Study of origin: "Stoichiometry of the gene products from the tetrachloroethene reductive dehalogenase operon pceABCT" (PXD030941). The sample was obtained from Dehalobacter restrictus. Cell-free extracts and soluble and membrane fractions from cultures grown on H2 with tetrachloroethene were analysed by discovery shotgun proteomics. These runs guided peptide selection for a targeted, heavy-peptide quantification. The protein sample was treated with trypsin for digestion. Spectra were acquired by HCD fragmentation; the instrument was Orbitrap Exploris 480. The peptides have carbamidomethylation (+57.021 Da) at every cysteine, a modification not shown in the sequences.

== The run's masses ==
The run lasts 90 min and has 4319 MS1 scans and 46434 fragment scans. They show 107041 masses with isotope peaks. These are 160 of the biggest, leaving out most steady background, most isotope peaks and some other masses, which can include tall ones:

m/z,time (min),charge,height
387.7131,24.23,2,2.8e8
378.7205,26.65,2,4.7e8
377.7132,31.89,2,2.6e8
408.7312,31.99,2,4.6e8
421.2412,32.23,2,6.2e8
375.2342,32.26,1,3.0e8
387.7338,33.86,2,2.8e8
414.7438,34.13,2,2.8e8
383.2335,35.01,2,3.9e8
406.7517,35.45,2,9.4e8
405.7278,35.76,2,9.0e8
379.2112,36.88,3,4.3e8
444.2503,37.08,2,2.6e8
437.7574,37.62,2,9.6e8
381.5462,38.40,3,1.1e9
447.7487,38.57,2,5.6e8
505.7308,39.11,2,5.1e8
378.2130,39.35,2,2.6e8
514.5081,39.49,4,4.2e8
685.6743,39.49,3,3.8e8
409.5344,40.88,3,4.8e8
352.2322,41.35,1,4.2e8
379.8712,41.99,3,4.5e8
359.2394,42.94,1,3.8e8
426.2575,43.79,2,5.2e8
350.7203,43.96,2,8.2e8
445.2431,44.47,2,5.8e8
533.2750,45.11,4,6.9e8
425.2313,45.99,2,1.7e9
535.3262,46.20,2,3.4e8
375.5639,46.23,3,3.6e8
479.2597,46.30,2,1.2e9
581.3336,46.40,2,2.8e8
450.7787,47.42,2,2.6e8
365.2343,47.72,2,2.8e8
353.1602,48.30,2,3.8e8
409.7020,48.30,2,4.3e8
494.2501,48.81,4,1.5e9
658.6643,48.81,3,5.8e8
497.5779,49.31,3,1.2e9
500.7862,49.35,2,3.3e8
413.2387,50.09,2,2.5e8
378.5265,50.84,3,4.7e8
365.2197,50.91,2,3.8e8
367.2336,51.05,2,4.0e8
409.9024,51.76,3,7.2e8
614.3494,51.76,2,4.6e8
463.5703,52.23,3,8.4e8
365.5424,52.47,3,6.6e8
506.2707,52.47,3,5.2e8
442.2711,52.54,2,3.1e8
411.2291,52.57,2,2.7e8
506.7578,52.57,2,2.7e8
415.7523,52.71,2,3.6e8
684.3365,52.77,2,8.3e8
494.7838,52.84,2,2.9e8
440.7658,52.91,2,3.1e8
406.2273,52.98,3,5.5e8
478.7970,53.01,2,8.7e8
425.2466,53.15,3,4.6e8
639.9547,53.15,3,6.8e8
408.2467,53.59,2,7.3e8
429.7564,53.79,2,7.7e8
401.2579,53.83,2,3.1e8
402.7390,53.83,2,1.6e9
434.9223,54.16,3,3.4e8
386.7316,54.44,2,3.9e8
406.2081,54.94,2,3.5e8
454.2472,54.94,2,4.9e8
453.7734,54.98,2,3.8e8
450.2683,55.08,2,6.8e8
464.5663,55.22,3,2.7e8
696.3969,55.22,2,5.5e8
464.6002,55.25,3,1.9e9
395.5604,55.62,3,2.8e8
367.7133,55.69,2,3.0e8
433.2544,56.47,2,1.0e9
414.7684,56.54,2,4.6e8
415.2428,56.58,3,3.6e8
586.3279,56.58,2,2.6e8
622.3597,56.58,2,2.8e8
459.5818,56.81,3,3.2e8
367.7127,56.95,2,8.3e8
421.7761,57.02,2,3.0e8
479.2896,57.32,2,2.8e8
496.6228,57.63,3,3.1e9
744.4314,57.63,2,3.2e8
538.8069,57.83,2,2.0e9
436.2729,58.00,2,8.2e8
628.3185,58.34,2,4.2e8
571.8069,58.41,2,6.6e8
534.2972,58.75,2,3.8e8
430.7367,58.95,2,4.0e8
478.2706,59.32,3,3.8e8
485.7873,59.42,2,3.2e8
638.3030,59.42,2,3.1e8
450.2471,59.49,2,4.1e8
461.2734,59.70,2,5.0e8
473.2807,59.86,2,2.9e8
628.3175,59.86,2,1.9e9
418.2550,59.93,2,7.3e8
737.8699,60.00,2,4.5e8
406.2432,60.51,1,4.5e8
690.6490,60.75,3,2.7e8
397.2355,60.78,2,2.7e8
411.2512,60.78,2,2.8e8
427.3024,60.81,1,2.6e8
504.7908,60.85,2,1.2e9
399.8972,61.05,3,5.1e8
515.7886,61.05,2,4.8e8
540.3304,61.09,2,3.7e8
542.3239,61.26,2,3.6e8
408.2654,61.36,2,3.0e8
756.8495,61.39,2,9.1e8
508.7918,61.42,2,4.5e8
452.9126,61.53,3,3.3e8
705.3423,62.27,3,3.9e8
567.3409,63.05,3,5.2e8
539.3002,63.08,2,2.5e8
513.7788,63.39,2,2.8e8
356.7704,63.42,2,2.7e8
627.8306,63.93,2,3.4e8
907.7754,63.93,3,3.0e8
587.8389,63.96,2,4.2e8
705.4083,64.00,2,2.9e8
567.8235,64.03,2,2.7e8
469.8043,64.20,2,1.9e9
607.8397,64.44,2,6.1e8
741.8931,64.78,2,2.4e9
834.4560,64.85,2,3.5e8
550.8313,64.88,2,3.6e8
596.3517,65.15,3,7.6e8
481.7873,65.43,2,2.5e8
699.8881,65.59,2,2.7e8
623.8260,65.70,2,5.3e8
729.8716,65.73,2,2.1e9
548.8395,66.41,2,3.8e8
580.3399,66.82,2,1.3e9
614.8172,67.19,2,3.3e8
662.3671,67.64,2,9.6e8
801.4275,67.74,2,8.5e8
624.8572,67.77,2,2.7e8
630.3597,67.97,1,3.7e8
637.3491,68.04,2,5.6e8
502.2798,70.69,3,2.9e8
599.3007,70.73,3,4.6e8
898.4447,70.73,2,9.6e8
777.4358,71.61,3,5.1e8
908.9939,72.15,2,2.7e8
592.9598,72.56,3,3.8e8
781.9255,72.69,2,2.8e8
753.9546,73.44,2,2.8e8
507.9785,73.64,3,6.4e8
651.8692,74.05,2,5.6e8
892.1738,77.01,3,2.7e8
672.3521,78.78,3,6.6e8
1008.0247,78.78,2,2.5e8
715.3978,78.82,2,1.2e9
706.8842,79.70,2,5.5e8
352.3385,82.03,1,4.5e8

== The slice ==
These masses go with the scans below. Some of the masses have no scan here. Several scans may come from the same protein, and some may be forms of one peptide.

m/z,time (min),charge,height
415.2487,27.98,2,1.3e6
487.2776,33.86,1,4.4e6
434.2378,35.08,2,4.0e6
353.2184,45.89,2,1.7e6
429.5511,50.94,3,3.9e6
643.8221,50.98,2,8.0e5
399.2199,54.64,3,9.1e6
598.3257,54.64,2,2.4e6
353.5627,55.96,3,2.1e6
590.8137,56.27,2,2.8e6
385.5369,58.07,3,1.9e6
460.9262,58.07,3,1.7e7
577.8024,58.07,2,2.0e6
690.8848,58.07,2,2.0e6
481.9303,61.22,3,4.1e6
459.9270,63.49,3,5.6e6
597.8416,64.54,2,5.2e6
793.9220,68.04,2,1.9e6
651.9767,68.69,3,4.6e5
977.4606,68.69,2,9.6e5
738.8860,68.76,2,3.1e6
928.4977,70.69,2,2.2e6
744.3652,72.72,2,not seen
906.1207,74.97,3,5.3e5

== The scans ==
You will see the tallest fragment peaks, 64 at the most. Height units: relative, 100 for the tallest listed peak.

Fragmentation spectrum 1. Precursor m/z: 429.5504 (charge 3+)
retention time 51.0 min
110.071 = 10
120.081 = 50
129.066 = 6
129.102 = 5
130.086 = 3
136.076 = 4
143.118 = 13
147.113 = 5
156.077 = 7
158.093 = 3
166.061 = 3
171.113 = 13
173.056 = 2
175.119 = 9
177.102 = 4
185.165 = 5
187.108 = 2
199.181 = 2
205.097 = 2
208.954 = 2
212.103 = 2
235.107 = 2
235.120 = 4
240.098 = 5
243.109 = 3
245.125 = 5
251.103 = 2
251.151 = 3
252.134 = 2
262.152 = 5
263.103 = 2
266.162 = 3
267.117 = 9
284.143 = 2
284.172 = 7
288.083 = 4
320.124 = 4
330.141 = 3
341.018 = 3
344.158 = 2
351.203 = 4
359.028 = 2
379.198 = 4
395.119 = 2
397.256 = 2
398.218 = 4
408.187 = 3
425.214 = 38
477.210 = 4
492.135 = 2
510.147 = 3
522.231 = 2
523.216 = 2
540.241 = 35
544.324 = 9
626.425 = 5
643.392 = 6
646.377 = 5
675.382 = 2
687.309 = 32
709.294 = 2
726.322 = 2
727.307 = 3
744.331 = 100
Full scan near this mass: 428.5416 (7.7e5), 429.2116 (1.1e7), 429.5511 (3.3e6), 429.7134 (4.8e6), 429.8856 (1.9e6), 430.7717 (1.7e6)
Peptide candidates:
  EQGDDVVFLHK	99%
From: DNA mismatch repair protein MutS (mutS, A0A857DK24)
Peaks accounted for: 147.113 = y1 +K, 284.172 = y2 +H, 397.256 = y3 +L, 544.324 = y4 +F, 643.392 = y5 +V, 129.102 = y1-H2O, 130.086 = y1-NH3, 266.162 = y2-H2O, 240.098 = b2-H2O, 110.071 = imm(H), 120.081 = imm(F)
Probable second peptide in the scan: LGFDYSR (2+, m/z 429.21): 171.113 = b2, 175.119 = y1, 262.152 = y2, 425.214 = y3, 540.241 = y4, 687.309 = y5, 744.331 = y6

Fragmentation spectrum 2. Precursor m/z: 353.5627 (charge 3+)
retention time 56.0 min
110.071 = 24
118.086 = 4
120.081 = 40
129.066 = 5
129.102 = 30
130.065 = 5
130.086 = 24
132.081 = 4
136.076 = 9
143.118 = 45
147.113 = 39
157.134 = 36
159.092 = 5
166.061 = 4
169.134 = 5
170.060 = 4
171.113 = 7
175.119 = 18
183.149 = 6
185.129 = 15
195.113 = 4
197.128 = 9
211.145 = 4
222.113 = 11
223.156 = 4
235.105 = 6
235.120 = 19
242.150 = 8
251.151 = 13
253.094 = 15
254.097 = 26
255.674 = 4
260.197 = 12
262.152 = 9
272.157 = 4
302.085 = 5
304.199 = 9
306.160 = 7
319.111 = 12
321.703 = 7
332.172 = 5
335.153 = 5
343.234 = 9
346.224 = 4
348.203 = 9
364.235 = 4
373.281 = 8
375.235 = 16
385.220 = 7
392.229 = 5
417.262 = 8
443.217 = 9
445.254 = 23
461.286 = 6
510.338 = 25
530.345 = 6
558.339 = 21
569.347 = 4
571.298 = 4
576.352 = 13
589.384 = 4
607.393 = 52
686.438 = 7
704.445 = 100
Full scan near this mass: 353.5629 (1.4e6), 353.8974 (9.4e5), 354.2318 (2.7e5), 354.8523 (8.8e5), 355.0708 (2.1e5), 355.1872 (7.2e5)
Peptide candidates:
  IAGLPPHLLK	99%
From: DNA mismatch repair protein MutS (mutS, A0A857DK24)
Peaks accounted for: 147.113 = y1 +K, 260.197 = y2 +L, 373.281 = y3 +L, 510.338 = y4 +H, 255.674 = y4(2+), 607.393 = y5 +P, 304.199 = y5(2+), 704.445 = y6 +P, 185.129 = b2 +IA, 242.150 = b3 +G, 129.102 = y1-H2O, 130.086 = y1-NH3, 157.134 = a2, 129.066 = int(AG), 143.118 = int(GL-CO), 171.113 = int(GL), 183.149 = int(LP-CO), 195.113 = int(PP), 211.145 = int(LP), 223.156 = int(HL-CO), 235.120 = int(PH), 251.151 = int(HL), 332.172 = int(PPH), 348.203 = int(PHL), 364.235 = int(HLL), 445.254 = int(LPPH), 461.286 = int(PHLL), 558.339 = int(PPHLL), 110.071 = imm(H)

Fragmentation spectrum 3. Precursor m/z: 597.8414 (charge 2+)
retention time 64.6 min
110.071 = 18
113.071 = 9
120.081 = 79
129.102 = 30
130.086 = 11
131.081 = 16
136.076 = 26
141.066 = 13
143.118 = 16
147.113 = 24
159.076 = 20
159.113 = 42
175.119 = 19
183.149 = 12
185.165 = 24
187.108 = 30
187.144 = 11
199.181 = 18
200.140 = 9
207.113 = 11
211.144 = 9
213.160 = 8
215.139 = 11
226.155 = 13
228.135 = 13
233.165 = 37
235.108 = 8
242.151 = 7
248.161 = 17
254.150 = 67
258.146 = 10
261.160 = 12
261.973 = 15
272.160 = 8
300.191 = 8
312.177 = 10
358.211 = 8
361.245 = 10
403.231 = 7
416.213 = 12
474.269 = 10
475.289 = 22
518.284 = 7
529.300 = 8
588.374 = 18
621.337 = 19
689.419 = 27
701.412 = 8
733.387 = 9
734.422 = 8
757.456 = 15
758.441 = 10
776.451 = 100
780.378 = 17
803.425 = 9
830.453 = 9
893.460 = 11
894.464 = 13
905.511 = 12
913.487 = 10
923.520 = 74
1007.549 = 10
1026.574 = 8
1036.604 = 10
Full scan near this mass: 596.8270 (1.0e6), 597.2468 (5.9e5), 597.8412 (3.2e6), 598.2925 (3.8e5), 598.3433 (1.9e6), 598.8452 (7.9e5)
Peptide candidates:
  GTLFSTLNLTK	99%
From: DNA mismatch repair protein MutS (mutS, A0A857DK24)
Peaks accounted for: 147.113 = y1 +K, 248.161 = y2 +T, 361.245 = y3 +L, 475.289 = y4 +N, 588.374 = y5 +L, 689.419 = y6 +T, 776.451 = y7 +S, 923.520 = y8 +F, 1036.604 = y9 +L, 159.076 = b2 +GT, 272.160 = b3 +L, 129.102 = y1-H2O, 130.086 = y1-NH3, 758.441 = y7-H2O, 905.511 = y8-H2O, 141.066 = b2-H2O, 254.150 = b3-H2O, 131.081 = a2, 187.144 = int(TL-CO), 200.140 = int(LN-CO), 207.113 = int(FS-CO), 215.139 = int(TL), 228.135 = int(LN), 233.165 = int(LF-CO), 235.108 = int(FS), 261.160 = int(LF), 416.213 = int(STLN), 120.081 = imm(F)

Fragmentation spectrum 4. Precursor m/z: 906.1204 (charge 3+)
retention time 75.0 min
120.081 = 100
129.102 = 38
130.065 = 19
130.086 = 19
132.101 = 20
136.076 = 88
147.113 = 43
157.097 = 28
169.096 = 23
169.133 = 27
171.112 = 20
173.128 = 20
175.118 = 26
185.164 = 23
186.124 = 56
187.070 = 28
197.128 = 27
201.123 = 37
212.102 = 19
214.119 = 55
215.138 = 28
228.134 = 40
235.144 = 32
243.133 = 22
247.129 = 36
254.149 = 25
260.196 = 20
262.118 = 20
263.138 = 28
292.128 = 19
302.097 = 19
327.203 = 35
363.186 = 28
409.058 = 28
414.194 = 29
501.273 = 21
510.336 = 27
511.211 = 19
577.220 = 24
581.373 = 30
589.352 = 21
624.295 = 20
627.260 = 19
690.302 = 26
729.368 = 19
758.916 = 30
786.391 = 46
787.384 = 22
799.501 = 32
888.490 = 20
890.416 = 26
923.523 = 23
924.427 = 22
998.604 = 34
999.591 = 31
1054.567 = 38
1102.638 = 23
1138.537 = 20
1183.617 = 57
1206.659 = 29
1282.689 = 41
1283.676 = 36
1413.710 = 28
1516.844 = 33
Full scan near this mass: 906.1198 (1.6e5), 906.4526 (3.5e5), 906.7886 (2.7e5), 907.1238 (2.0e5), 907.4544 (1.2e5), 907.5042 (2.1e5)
Peptide candidates:
  VGAADNLAAGQSTFMVEMNEVAHILK	90%
From: DNA mismatch repair protein MutS (mutS, A0A857DK24)
Peaks accounted for: 147.113 = y1 +K, 260.196 = y2 +L, 510.336 = y4 +HI, 581.373 = y5 +A, 923.523 = y8 +NEV, 1054.567 = y9 +M, 1183.617 = y10 +E, 1282.689 = y11 +V, 1413.710 = y12 +M, 157.097 = b2 +VG, 228.134 = b3 +A, 414.194 = b5 +AD, 130.086 = y1-NH3, 511.211 = b6-NH3, 624.295 = b7-NH3, 1138.537 = b13-H2O, 129.102 = a2, 120.081 = imm(F)

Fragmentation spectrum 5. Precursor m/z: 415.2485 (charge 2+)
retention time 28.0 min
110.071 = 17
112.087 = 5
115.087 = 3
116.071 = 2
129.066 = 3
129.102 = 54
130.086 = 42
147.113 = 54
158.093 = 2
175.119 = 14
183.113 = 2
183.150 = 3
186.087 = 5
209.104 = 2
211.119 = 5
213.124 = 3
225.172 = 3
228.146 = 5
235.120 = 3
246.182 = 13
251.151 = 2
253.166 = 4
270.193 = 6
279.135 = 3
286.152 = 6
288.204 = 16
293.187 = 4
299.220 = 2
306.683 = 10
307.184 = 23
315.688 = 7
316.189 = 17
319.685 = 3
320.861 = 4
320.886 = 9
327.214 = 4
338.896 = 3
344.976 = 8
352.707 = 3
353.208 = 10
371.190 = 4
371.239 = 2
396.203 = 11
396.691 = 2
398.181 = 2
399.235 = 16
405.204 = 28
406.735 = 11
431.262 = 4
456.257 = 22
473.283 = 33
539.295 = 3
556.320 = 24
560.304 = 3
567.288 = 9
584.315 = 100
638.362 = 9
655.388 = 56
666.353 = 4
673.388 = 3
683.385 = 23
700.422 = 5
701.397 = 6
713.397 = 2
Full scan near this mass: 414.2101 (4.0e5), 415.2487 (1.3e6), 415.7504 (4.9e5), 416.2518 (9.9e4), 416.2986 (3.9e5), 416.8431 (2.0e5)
Peptide candidates:
  RIEGQVK	99%
From: Metal-sensing transcriptional repressor (GQ588_08890, A0A857DJU7)
Peaks accounted for: 147.113 = y1 +K, 246.182 = y2 +V, 431.262 = y4 +GQ, 560.304 = y5 +E, 673.388 = y6 +I, 270.193 = b2 +RI, 399.235 = b3 +E, 456.257 = b4 +G, 584.315 = b5 +Q, 683.385 = b6 +V, 129.102 = y1-H2O, 130.086 = y1-NH3, 253.166 = b2-NH3, 567.288 = b5-NH3, 666.353 = b6-NH3, 371.239 = a3, 556.320 = a5, 655.388 = a6, 406.735 = prec-NH3(2+), 158.093 = int(GQ-CO), 186.087 = int(GQ), 112.087 = imm(R-NH3)

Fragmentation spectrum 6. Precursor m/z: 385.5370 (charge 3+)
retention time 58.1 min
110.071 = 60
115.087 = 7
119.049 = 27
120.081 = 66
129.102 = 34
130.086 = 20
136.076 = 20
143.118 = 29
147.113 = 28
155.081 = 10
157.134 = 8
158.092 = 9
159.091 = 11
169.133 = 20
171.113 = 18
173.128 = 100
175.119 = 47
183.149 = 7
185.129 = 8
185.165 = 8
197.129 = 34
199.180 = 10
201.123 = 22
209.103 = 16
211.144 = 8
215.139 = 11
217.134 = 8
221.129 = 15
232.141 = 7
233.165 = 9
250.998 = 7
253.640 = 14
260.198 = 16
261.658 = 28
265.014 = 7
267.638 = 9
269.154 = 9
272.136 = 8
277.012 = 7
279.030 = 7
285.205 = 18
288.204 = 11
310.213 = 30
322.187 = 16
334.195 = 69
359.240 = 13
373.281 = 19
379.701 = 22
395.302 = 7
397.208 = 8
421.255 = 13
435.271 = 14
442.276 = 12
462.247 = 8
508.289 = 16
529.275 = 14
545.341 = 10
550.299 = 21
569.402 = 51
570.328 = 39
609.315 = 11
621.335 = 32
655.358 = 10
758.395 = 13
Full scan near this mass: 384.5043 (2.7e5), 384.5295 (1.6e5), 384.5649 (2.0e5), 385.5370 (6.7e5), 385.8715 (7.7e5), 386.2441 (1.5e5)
Peptide candidates:
  PGLEHAEFVR	99%
From: Methylenetetrahydrofolate--tRNA-(uracil-5-)-methyltransferase TrmFO (trmFO, A0A857DJ34)
Peaks accounted for: 175.119 = y1 +R, 421.255 = y3 +FV, 550.299 = y4 +E, 621.335 = y5 +A, 758.395 = y6 +H, 379.701 = y6(2+), 529.275 = y9(2+) +GLE, 155.081 = b2 +PG, 397.208 = b4 +LE, 267.638 = b5(2+) +H, 158.092 = y1-NH3, 110.071 = imm(H), 120.081 = imm(F)

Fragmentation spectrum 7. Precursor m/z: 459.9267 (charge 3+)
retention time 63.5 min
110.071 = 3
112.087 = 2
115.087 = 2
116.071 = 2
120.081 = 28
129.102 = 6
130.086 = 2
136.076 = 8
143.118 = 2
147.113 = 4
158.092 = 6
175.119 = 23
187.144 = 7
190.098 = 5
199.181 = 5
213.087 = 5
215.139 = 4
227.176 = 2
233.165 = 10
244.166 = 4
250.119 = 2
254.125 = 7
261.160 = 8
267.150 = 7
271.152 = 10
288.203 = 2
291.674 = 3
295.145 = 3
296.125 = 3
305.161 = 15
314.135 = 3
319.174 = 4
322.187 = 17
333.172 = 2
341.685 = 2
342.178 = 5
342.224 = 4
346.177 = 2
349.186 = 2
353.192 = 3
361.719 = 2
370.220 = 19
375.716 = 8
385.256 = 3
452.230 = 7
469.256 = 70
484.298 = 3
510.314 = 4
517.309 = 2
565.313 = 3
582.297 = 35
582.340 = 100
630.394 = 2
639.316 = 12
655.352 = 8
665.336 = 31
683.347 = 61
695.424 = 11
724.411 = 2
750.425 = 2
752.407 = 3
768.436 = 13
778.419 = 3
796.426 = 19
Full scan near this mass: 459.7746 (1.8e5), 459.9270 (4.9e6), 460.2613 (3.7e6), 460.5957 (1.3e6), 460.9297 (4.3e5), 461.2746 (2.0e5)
Peptide candidates:
  NRVPDTILFFR	99%
From: DNA mismatch repair protein MutS (mutS, A0A857DK24)
Peaks accounted for: 175.119 = y1 +R, 322.187 = y2 +F, 469.256 = y3 +F, 582.340 = y4 +L, 291.674 = y4(2+), 695.424 = y5 +I, 271.152 = b2 +NR, 370.220 = b3 +V, 582.297 = b5 +PD, 683.347 = b6 +T, 342.178 = b6(2+), 796.426 = b7 +I, 158.092 = y1-NH3, 305.161 = y2-NH3, 452.230 = y3-NH3, 565.313 = y4-NH3, 254.125 = b2-NH3, 353.192 = b3-NH3, 665.336 = b6-H2O, 333.172 = b6-H2O(2+), 778.419 = b7-H2O, 342.224 = a3, 655.352 = a6, 768.436 = a7, 187.144 = int(TI-CO), 199.181 = int(IL-CO), 213.087 = int(PD), 215.139 = int(TI), 227.176 = int(IL), 233.165 = int(LF-CO), 261.160 = int(LF), 267.150 = int(FF-CO), 295.145 = int(FF), 296.125 = int(PDT-H2O), 314.135 = int(PDT), 112.087 = imm(R-NH3), 120.081 = imm(F)

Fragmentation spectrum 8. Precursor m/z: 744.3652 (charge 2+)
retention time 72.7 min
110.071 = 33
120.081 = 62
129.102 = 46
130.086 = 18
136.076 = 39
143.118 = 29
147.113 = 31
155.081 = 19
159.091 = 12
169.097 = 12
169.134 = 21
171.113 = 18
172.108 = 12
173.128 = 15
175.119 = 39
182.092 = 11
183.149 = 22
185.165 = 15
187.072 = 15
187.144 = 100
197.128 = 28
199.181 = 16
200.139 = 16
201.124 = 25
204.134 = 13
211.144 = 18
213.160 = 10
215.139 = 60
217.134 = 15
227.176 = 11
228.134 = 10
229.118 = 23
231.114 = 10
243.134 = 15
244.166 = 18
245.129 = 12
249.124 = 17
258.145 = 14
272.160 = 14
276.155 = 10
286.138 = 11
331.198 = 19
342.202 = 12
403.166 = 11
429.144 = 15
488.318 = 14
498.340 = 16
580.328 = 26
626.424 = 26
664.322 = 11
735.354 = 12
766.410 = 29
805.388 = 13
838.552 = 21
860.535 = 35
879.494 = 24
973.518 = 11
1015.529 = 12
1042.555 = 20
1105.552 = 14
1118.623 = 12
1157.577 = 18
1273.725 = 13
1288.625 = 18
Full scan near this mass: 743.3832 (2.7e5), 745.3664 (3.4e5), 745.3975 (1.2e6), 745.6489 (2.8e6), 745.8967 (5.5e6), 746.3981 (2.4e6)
Peptide candidates:
  QAMDYLYDLISR	99%
From: DNA mismatch repair protein MutS (mutS, A0A857DK24)
Peaks accounted for: 175.119 = y1 +R, 488.318 = y4 +LIS, 766.410 = y6 +YD, 879.494 = y7 +L, 1042.555 = y8 +Y, 1157.577 = y9 +D, 1288.625 = y10 +M, 182.092 = b2-H2O, 429.144 = b4-NH3, 172.108 = a2, 735.354 = prec-H2O(2+), 136.076 = imm(Y)

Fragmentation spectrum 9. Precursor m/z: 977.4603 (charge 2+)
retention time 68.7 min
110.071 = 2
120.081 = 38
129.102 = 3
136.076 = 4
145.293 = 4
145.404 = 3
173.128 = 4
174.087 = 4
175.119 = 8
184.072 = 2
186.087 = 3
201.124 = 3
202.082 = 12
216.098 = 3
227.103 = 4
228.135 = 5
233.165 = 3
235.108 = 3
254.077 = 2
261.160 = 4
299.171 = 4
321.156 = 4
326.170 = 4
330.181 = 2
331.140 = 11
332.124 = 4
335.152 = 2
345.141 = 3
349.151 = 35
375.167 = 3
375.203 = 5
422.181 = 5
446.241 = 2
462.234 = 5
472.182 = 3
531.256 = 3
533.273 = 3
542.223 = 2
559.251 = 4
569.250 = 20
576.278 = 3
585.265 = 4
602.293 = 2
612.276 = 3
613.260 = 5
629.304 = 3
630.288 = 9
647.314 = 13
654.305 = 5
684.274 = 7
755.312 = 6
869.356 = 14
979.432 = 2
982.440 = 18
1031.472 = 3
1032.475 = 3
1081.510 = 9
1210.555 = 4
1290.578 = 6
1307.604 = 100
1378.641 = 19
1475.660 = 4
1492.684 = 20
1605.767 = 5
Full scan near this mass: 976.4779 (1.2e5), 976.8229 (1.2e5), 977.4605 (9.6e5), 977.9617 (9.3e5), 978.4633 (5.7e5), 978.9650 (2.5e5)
Peptide candidates:
  NSFLNAPEVLNADFSCR	99%
From: Methylenetetrahydrofolate--tRNA-(uracil-5-)-methyltransferase TrmFO (trmFO, A0A857DJ34)
Peaks accounted for: 175.119 = y1 +R, 335.152 = y2 +C, 422.181 = y3 +S, 569.250 = y4 +F, 684.274 = y5 +D, 755.312 = y6 +A, 869.356 = y7 +N, 982.440 = y8 +L, 1081.510 = y9 +V, 1210.555 = y10 +E, 1307.604 = y11 +P, 654.305 = y11(2+), 1378.641 = y12 +A, 1492.684 = y13 +N, 1605.767 = y14 +L, 202.082 = b2 +NS, 349.151 = b3 +F, 462.234 = b4 +L, 576.278 = b5 +N, 647.314 = b6 +A, 1290.578 = y11-NH3, 1475.660 = y13-NH3, 184.072 = b2-H2O, 331.140 = b3-H2O, 332.124 = b3-NH3, 559.251 = b5-NH3, 629.304 = b6-H2O, 630.288 = b6-NH3, 174.087 = a2, 321.156 = a3, 186.087 = int(NA), 227.103 = int(PE), 228.135 = int(LN), 233.165 = int(FL-CO), 235.108 = int(SF), 261.160 = int(FL), 299.171 = int(LNA), 326.170 = int(PEV), 375.203 = int(FLN), 446.241 = int(FLNA), 120.081 = imm(F)

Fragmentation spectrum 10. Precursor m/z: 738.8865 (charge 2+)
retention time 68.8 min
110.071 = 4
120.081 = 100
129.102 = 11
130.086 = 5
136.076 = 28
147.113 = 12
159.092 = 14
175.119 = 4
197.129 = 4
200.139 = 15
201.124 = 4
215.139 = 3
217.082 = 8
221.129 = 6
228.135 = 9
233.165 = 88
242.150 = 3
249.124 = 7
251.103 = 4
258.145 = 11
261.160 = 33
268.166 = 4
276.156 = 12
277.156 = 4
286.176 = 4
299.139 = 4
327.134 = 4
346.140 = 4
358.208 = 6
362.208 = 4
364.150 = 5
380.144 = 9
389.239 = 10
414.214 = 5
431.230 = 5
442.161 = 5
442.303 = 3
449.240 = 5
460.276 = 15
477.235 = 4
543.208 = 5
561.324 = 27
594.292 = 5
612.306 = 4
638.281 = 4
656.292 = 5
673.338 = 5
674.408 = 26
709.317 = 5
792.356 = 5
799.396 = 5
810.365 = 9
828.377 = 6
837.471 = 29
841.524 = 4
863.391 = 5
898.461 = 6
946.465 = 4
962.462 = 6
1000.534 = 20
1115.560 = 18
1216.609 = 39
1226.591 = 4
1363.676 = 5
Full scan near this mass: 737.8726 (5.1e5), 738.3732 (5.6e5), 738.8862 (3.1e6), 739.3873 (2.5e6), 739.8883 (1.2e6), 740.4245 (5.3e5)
Peptide candidates:
  LFTDYYLTAIEK	99%
From: DNA mismatch repair protein MutS (mutS, A0A857DK24)
Peaks accounted for: 147.113 = y1 +K, 276.156 = y2 +E, 389.239 = y3 +I, 460.276 = y4 +A, 561.324 = y5 +T, 674.408 = y6 +L, 837.471 = y7 +Y, 1000.534 = y8 +Y, 1115.560 = y9 +D, 1216.609 = y10 +T, 1363.676 = y11 +F, 261.160 = b2 +LF, 362.208 = b3 +T, 477.235 = b4 +D, 129.102 = y1-H2O, 130.086 = y1-NH3, 258.145 = y2-H2O, 673.338 = y11-H2O(2+), 233.165 = a2, 449.240 = a4, 197.129 = int(LT-H2O), 215.139 = int(LT), 217.082 = int(TD), 221.129 = int(FT-CO), 249.124 = int(FT), 268.166 = int(LTA-H2O), 277.156 = int(YL), 286.176 = int(LTA), 299.139 = int(YY-CO), 327.134 = int(YY), 346.140 = int(FTD-H2O), 364.150 = int(FTD), 380.144 = int(TDY), 442.161 = int(DYY), 543.208 = int(TDYY), 120.081 = imm(F), 136.076 = imm(Y)

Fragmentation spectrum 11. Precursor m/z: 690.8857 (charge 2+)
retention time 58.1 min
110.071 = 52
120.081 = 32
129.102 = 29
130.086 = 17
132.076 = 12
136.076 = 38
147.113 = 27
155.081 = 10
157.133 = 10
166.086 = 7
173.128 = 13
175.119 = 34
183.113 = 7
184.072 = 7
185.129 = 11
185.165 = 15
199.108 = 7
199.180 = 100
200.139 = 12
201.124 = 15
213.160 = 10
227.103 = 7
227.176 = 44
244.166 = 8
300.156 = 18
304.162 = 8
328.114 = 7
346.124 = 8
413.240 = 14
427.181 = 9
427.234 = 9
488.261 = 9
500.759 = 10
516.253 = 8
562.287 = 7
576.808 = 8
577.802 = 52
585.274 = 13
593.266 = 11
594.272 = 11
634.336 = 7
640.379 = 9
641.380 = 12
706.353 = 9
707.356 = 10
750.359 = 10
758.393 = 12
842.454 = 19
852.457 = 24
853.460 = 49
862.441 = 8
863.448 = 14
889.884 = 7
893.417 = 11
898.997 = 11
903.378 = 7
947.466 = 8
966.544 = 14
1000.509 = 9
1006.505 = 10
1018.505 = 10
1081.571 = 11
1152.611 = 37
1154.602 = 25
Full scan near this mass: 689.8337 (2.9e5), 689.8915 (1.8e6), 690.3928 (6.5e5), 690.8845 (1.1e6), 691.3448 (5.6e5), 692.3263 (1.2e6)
Peptide candidates:
  LIPGLEHAEFVR	90%
From: Methylenetetrahydrofolate--tRNA-(uracil-5-)-methyltransferase TrmFO (trmFO, A0A857DJ34)
Peaks accounted for: 175.119 = y1 +R, 758.393 = y6, 1000.509 = y8 +LE, 500.759 = y8(2+), 1154.602 = y10 +PG, 577.802 = y10(2+), 634.336 = y11(2+) +I, 227.176 = b2 +LI, 199.180 = a2, 300.156 = int(GLE), 110.071 = imm(H), 120.081 = imm(F)

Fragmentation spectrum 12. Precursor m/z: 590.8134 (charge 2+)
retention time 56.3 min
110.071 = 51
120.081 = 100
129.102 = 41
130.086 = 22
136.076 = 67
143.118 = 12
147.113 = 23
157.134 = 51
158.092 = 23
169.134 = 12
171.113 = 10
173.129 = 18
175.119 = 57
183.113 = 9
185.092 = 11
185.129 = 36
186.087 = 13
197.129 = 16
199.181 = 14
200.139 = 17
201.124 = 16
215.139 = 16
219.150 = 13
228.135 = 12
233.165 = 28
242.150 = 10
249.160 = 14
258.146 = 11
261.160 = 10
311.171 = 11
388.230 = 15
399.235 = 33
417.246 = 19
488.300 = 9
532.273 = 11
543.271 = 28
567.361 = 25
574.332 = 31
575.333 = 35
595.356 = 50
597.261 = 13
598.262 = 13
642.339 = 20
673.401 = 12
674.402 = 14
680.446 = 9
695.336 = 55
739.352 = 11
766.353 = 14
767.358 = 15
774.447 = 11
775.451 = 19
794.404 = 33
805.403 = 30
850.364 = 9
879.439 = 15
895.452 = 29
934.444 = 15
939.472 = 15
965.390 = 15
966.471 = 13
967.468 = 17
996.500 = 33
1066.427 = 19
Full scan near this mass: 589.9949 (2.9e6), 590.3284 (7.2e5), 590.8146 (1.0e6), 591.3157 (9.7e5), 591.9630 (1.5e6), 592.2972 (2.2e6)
Peptide candidates:
  ALTTVYDLER	98%
From: DNA mismatch repair protein MutS (mutS, A0A857DK24)
Peaks accounted for: 175.119 = y1 +R, 417.246 = y3 +LE, 532.273 = y4 +D, 695.336 = y5 +Y, 794.404 = y6 +V, 895.452 = y7 +T, 996.500 = y8 +T, 185.129 = b2 +AL, 158.092 = y1-NH3, 399.235 = y3-H2O, 157.134 = a2, 136.076 = imm(Y)

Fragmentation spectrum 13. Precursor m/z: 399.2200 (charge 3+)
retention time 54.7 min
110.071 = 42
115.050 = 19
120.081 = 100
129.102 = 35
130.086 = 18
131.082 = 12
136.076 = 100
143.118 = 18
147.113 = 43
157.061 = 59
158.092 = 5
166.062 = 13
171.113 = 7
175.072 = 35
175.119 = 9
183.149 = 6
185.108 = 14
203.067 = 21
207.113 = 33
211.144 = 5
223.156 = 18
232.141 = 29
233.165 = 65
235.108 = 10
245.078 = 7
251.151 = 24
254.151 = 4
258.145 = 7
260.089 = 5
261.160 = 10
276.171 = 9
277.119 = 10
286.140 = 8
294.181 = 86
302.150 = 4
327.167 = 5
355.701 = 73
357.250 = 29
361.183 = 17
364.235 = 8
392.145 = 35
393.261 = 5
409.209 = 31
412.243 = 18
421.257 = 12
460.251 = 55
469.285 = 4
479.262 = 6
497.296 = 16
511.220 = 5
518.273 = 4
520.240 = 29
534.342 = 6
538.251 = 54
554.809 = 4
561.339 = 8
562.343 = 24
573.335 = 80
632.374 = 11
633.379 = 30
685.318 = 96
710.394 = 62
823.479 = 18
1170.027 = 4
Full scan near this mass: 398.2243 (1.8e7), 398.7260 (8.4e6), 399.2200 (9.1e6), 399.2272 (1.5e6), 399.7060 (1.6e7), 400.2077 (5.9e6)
Peptide candidates:
  SDGIIHIVEGR	99%
From: DNA mismatch repair protein MutS (mutS, A0A857DK24)
Peaks accounted for: 175.119 = y1 +R, 232.141 = y2 +G, 361.183 = y3 +E, 460.251 = y4 +V, 573.335 = y5 +I, 710.394 = y6 +H, 355.701 = y6(2+), 823.479 = y7 +I, 412.243 = y7(2+), 497.296 = y9(2+) +GI, 554.809 = y10(2+) +D, 203.067 = b2 +SD, 260.089 = b3 +G, 158.092 = y1-NH3, 175.072 = a2, 286.140 = int(DGI), 364.235 = int(IIH), 421.257 = int(GIIH), 479.262 = int(HIVE), 110.071 = imm(H)

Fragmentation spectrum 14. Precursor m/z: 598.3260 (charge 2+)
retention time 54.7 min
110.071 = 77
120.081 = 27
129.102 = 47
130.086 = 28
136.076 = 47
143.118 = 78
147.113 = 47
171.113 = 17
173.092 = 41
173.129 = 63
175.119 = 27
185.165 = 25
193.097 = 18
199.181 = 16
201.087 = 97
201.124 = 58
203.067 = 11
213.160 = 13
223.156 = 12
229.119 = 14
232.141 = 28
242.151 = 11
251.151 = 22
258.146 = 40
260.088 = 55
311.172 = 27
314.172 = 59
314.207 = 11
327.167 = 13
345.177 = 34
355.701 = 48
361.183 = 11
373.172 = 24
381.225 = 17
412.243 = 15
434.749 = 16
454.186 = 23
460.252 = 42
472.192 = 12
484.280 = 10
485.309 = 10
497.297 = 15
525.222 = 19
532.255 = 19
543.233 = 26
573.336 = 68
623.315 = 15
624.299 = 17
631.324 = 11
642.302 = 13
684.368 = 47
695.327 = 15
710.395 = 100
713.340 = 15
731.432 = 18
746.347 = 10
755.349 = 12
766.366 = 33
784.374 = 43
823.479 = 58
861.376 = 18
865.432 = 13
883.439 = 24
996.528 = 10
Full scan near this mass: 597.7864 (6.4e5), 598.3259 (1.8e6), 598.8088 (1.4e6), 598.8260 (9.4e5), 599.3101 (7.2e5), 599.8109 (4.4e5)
Same neutral mass as scan 13, at another charge and at about the same time. The peaks in common include scan 13's y3, y4, y5, y6, y6(2+), y7, y7(2+) and y9(2+).
Peptide candidates:
  SDGIIHIVEGR	99%
From: DNA mismatch repair protein MutS (mutS, A0A857DK24)
Peaks accounted for: 175.119 = y1 +R, 232.141 = y2 +G, 361.183 = y3 +E, 460.252 = y4 +V, 573.336 = y5 +I, 710.395 = y6 +H, 355.701 = y6(2+), 823.479 = y7 +I, 412.243 = y7(2+), 497.297 = y9(2+) +GI, 203.067 = b2 +SD, 260.088 = b3 +G, 373.172 = b4 +I, 623.315 = b6 +IH, 345.177 = a4, 110.071 = imm(H)
Probable second peptide in the scan: GYIDDVPMER (2+, m/z 597.78): 532.255 = y4, 631.324 = y5, 746.347 = y6, 861.376 = y7

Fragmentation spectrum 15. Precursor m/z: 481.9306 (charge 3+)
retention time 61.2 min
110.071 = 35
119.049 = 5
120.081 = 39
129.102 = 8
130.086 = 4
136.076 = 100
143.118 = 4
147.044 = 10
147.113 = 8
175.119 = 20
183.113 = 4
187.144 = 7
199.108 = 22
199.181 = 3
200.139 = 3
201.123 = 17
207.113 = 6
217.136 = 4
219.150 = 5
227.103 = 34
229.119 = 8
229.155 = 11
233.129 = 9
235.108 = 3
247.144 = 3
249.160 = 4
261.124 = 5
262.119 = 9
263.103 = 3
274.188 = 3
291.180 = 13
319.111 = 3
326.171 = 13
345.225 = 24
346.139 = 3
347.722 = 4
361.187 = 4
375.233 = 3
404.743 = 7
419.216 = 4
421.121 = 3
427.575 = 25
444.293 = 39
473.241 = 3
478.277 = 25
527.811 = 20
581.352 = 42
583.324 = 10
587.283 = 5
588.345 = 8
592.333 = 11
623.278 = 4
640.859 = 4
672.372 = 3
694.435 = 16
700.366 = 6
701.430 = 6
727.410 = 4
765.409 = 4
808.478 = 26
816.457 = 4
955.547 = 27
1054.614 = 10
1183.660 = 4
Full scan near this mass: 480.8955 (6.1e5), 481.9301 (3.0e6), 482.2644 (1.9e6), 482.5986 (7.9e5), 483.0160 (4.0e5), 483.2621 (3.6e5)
Peptide candidates:
  YPEVFNLHVAVR	99%
From: DNA mismatch repair protein MutS (mutS, A0A857DK24)
Peaks accounted for: 175.119 = y1 +R, 274.188 = y2 +V, 345.225 = y3 +A, 444.293 = y4 +V, 581.352 = y5 +H, 291.180 = y5(2+), 694.435 = y6 +L, 347.722 = y6(2+), 808.478 = y7 +N, 404.743 = y7(2+), 955.547 = y8 +F, 478.277 = y8(2+), 1054.614 = y9 +V, 527.811 = y9(2+), 1183.660 = y10 +E, 592.333 = y10(2+), 640.859 = y11(2+) +P, 427.575 = y11(3+), 261.124 = b2 +YP, 583.324 = y10-H2O(2+), 233.129 = a2, 199.108 = int(PE-CO), 201.123 = int(EV-CO), 219.150 = int(VF-CO), 227.103 = int(PE), 229.119 = int(EV), 247.144 = int(VF), 262.119 = int(FN), 326.171 = int(PEV), 361.187 = int(VFN), 473.241 = int(PEVF), 587.283 = int(PEVFN), 700.366 = int(PEVFNL), 110.071 = imm(H), 120.081 = imm(F), 136.076 = imm(Y)

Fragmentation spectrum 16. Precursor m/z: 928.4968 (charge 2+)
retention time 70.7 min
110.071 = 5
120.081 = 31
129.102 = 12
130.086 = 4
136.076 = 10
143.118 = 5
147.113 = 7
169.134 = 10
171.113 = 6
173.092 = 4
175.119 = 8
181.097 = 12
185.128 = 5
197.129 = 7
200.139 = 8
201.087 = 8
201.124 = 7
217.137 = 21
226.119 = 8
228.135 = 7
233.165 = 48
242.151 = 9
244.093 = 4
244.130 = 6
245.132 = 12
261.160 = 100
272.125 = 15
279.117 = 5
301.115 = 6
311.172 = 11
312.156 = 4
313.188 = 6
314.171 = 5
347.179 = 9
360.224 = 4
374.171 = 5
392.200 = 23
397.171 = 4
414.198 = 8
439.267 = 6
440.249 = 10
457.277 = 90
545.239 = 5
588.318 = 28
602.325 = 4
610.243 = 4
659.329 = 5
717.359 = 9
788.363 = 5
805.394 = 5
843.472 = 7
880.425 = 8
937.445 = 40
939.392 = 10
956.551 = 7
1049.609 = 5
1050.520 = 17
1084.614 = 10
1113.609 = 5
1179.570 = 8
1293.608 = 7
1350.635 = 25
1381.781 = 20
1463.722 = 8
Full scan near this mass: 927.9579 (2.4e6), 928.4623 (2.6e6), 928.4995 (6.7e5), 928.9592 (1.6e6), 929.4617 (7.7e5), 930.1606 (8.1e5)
Peptide candidates:
  IMETPSIQILQAELNR	90%
From: DNA mismatch repair protein MutS (mutS, A0A857DK24)
Peaks accounted for: 175.119 = y1 +R, 602.325 = y5, 843.472 = y7 +LQ, 956.551 = y8 +I, 1084.614 = y9 +Q, 1381.781 = y12 +PSI, 245.132 = b2 +IM, 374.171 = b3 +E, 217.137 = a2
Probable second peptide in the scan: LFMLGNEIGYEMPVNK (2+, m/z 927.96): 147.113 = y1, 261.160 = b2, 360.224 = y3, 392.200 = b3, 457.277 = y4, 588.318 = y5, 717.359 = y6, 805.394 = b7, 880.425 = y7, 937.445 = y8, 1179.570 = y10, 1293.608 = y11, 1350.635 = y12, 1463.722 = y13

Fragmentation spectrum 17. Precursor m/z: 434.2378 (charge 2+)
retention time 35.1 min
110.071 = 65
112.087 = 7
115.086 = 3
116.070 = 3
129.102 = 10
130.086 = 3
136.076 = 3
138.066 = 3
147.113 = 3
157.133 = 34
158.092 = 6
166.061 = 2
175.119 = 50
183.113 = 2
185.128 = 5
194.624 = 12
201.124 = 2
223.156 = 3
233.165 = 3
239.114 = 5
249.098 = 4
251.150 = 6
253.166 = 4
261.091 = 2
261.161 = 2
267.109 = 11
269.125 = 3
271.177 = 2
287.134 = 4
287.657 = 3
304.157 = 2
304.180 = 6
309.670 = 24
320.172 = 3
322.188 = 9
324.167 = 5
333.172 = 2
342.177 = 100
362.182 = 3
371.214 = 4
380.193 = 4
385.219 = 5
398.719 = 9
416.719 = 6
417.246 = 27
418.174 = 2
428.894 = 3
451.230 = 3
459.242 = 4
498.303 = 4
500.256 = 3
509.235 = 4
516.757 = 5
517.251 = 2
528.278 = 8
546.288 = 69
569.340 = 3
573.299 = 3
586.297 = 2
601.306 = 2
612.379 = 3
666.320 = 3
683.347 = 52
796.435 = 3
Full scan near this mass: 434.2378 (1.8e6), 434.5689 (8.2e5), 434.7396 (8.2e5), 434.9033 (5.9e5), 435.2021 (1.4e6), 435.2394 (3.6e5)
Peptide candidates:
  ALHELER	99%
From: Methylenetetrahydrofolate--tRNA-(uracil-5-)-methyltransferase TrmFO (trmFO, A0A857DJ34)
Peaks accounted for: 175.119 = y1 +R, 417.246 = y3 +LE, 546.288 = y4 +E, 683.347 = y5 +H, 342.177 = y5(2+), 796.435 = y6 +L, 398.719 = y6(2+), 185.128 = b2 +AL, 322.188 = b3 +H, 451.230 = b4 +E, 158.092 = y1-NH3, 287.134 = y2-NH3, 528.278 = y4-H2O, 666.320 = y5-NH3, 333.172 = y5-H2O(2+), 304.180 = b3-H2O, 157.133 = a2, 223.156 = int(LH-CO), 239.114 = int(HE-CO), 249.098 = int(HE-H2O), 251.150 = int(LH), 267.109 = int(HE), 362.182 = int(LHE-H2O), 380.193 = int(LHE), 509.235 = int(HELE), 110.071 = imm(H), 112.087 = imm(R-NH3)

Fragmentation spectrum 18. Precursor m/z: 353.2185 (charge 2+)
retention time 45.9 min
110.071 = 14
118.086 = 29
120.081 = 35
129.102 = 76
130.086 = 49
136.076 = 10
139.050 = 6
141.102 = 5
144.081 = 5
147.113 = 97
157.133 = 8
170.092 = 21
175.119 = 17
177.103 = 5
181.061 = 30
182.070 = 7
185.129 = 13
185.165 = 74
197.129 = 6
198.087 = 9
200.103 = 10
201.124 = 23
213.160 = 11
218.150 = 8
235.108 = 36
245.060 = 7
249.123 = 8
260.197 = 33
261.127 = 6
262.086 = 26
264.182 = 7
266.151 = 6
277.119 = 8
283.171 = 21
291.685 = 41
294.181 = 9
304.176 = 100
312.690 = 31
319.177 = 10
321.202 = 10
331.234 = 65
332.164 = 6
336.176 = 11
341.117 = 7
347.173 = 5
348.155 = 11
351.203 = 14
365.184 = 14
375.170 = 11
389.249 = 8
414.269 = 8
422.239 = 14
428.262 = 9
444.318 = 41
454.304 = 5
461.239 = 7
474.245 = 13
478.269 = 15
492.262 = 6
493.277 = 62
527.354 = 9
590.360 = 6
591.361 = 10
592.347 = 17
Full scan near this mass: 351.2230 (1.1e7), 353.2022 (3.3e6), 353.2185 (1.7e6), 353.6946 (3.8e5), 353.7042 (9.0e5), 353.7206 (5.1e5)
Peptide candidates:
  LVAAGFK	95%
From: DNA mismatch repair protein MutS (mutS, A0A857DK24)
Peaks accounted for: 147.113 = y1 +K, 294.181 = y2 +F, 351.203 = y3 +G, 422.239 = y4 +A, 493.277 = y5 +A, 592.347 = y6 +V, 213.160 = b2 +LV, 129.102 = y1-H2O, 130.086 = y1-NH3, 185.165 = a2, 200.103 = int(AAG), 347.173 = int(AAGF), 120.081 = imm(F)

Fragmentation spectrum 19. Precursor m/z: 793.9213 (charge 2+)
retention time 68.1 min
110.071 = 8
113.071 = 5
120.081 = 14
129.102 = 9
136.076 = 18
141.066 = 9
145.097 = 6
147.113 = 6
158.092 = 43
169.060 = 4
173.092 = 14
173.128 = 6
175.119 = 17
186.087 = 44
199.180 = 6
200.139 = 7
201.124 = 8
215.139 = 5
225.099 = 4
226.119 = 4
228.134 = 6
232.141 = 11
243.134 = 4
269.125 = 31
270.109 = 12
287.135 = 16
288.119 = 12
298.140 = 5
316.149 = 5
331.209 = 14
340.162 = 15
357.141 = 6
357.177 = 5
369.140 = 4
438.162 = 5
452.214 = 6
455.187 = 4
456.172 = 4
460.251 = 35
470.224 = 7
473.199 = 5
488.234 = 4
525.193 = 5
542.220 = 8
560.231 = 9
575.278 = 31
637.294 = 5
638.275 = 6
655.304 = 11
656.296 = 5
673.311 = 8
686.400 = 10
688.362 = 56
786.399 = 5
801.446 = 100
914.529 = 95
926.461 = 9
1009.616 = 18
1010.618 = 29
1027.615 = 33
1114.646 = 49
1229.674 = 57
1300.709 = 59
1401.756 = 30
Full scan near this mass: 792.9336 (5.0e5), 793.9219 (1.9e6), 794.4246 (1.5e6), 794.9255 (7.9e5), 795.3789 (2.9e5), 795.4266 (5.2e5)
Peptide candidates:
  NATADSLIILDEVGR	99%
From: DNA mismatch repair protein MutS (mutS, A0A857DK24)
Peaks accounted for: 175.119 = y1 +R, 232.141 = y2 +G, 331.209 = y3 +V, 460.251 = y4 +E, 575.278 = y5 +D, 688.362 = y6 +L, 801.446 = y7 +I, 914.529 = y8 +I, 1027.615 = y9 +L, 1114.646 = y10 +S, 1229.674 = y11 +D, 1300.709 = y12 +A, 1401.756 = y13 +T, 186.087 = b2 +NA, 287.135 = b3 +T, 473.199 = b5 +AD, 560.231 = b6 +S, 673.311 = b7 +L, 786.399 = b8 +I, 169.060 = b2-NH3, 269.125 = b3-H2O, 270.109 = b3-NH3, 340.162 = b4-H2O, 455.187 = b5-H2O, 456.172 = b5-NH3, 542.220 = b6-H2O, 655.304 = b7-H2O, 158.092 = a2, 145.097 = int(AT-CO), 173.092 = int(AT), 173.128 = int(SL-CO), 201.124 = int(SL), 288.119 = int(TAD), 298.140 = int(DSL-H2O), 316.149 = int(DSL)

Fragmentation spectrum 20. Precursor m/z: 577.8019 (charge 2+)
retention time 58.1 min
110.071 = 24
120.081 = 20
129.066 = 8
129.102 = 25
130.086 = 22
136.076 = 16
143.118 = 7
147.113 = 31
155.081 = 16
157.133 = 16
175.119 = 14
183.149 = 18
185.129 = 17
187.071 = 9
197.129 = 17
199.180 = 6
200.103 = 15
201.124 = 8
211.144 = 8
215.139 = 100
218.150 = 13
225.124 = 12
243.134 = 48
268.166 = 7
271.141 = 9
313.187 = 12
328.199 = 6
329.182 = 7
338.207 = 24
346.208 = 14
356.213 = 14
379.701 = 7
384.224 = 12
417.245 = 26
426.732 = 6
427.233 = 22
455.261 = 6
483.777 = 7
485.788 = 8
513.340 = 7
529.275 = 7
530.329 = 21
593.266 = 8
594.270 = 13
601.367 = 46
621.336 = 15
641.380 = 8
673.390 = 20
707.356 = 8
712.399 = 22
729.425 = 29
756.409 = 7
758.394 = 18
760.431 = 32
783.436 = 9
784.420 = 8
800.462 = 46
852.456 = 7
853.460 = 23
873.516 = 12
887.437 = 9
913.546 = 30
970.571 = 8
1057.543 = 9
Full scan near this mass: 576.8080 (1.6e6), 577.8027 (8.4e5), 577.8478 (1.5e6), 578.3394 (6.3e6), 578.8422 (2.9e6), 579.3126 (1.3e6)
The same neutral mass as scan 6, at another charge and at about the same time. The peaks in common include scan 6's b2, y1, y5, y6, y6(2+) and y9(2+).
Peptide candidates:
  PGLEHAEFVR	90%
From: Methylenetetrahydrofolate--tRNA-(uracil-5-)-methyltransferase TrmFO (trmFO, A0A857DJ34)
Peaks accounted for: 175.119 = y1 +R, 621.336 = y5, 758.394 = y6 +H, 379.701 = y6(2+), 887.437 = y7 +E, 1057.543 = y9 +GL, 529.275 = y9(2+), 155.081 = b2 +PG, 268.166 = b3 +L, 110.071 = imm(H), 120.081 = imm(F)

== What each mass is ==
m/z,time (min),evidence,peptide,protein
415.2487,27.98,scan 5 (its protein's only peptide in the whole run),RIEGQVK,Metal-sensing transcriptional repressor (A0A857DJU7) (rests on one peptide)
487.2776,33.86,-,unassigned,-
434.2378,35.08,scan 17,ALHELER,trmFO
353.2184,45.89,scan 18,LVAAGFK,mutS
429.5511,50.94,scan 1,EQGDDVVFLHK,mutS
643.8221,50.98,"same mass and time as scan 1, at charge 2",EQGDDVVFLHK,mutS
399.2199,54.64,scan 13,SDGIIHIVEGR,mutS
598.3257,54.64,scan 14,SDGIIHIVEGR,mutS
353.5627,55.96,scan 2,IAGLPPHLLK,mutS
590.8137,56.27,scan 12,ALTTVYDLER,mutS
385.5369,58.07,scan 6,PGLEHAEFVR,trmFO
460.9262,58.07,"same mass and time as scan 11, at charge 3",LIPGLEHAEFVR,trmFO
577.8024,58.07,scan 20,PGLEHAEFVR,trmFO
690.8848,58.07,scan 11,LIPGLEHAEFVR,trmFO
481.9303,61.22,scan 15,YPEVFNLHVAVR,mutS
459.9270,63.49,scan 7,NRVPDTILFFR,mutS
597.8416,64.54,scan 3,GTLFSTLNLTK,mutS
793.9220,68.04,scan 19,NATADSLIILDEVGR,mutS
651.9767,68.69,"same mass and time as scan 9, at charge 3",NSFLNAPEVLNADFSCR,trmFO
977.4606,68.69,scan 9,NSFLNAPEVLNADFSCR,trmFO
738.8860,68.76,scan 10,LFTDYYLTAIEK,mutS
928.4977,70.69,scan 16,IMETPSIQILQAELNR,mutS
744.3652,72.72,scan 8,QAMDYLYDLISR,mutS
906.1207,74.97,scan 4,VGAADNLAAGQSTFMVEMNEVAHILK,mutS

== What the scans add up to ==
- Scans 1, 2, 3, 4, 7, 8, 10, 12, 13, 14, 15, 16, 18 and 19: 13 peptides of DNA mismatch repair protein MutS (mutS, A0A857DK24). These scans cover residues 14-24, 75-81, 146-161, 179-190, 274-284, 329-338, 562-572, 644-684, 728-750, 767-776 and 832-843 of its 850 residues.
- Scans 6, 9, 11, 17 and 20: 4 peptides of Methylenetetrahydrofolate--tRNA-(uracil-5-)-methyltransferase TrmFO (trmFO, A0A857DJ34). These scans cover residues 294-305, 312-328 and 423-429 of its 436 residues.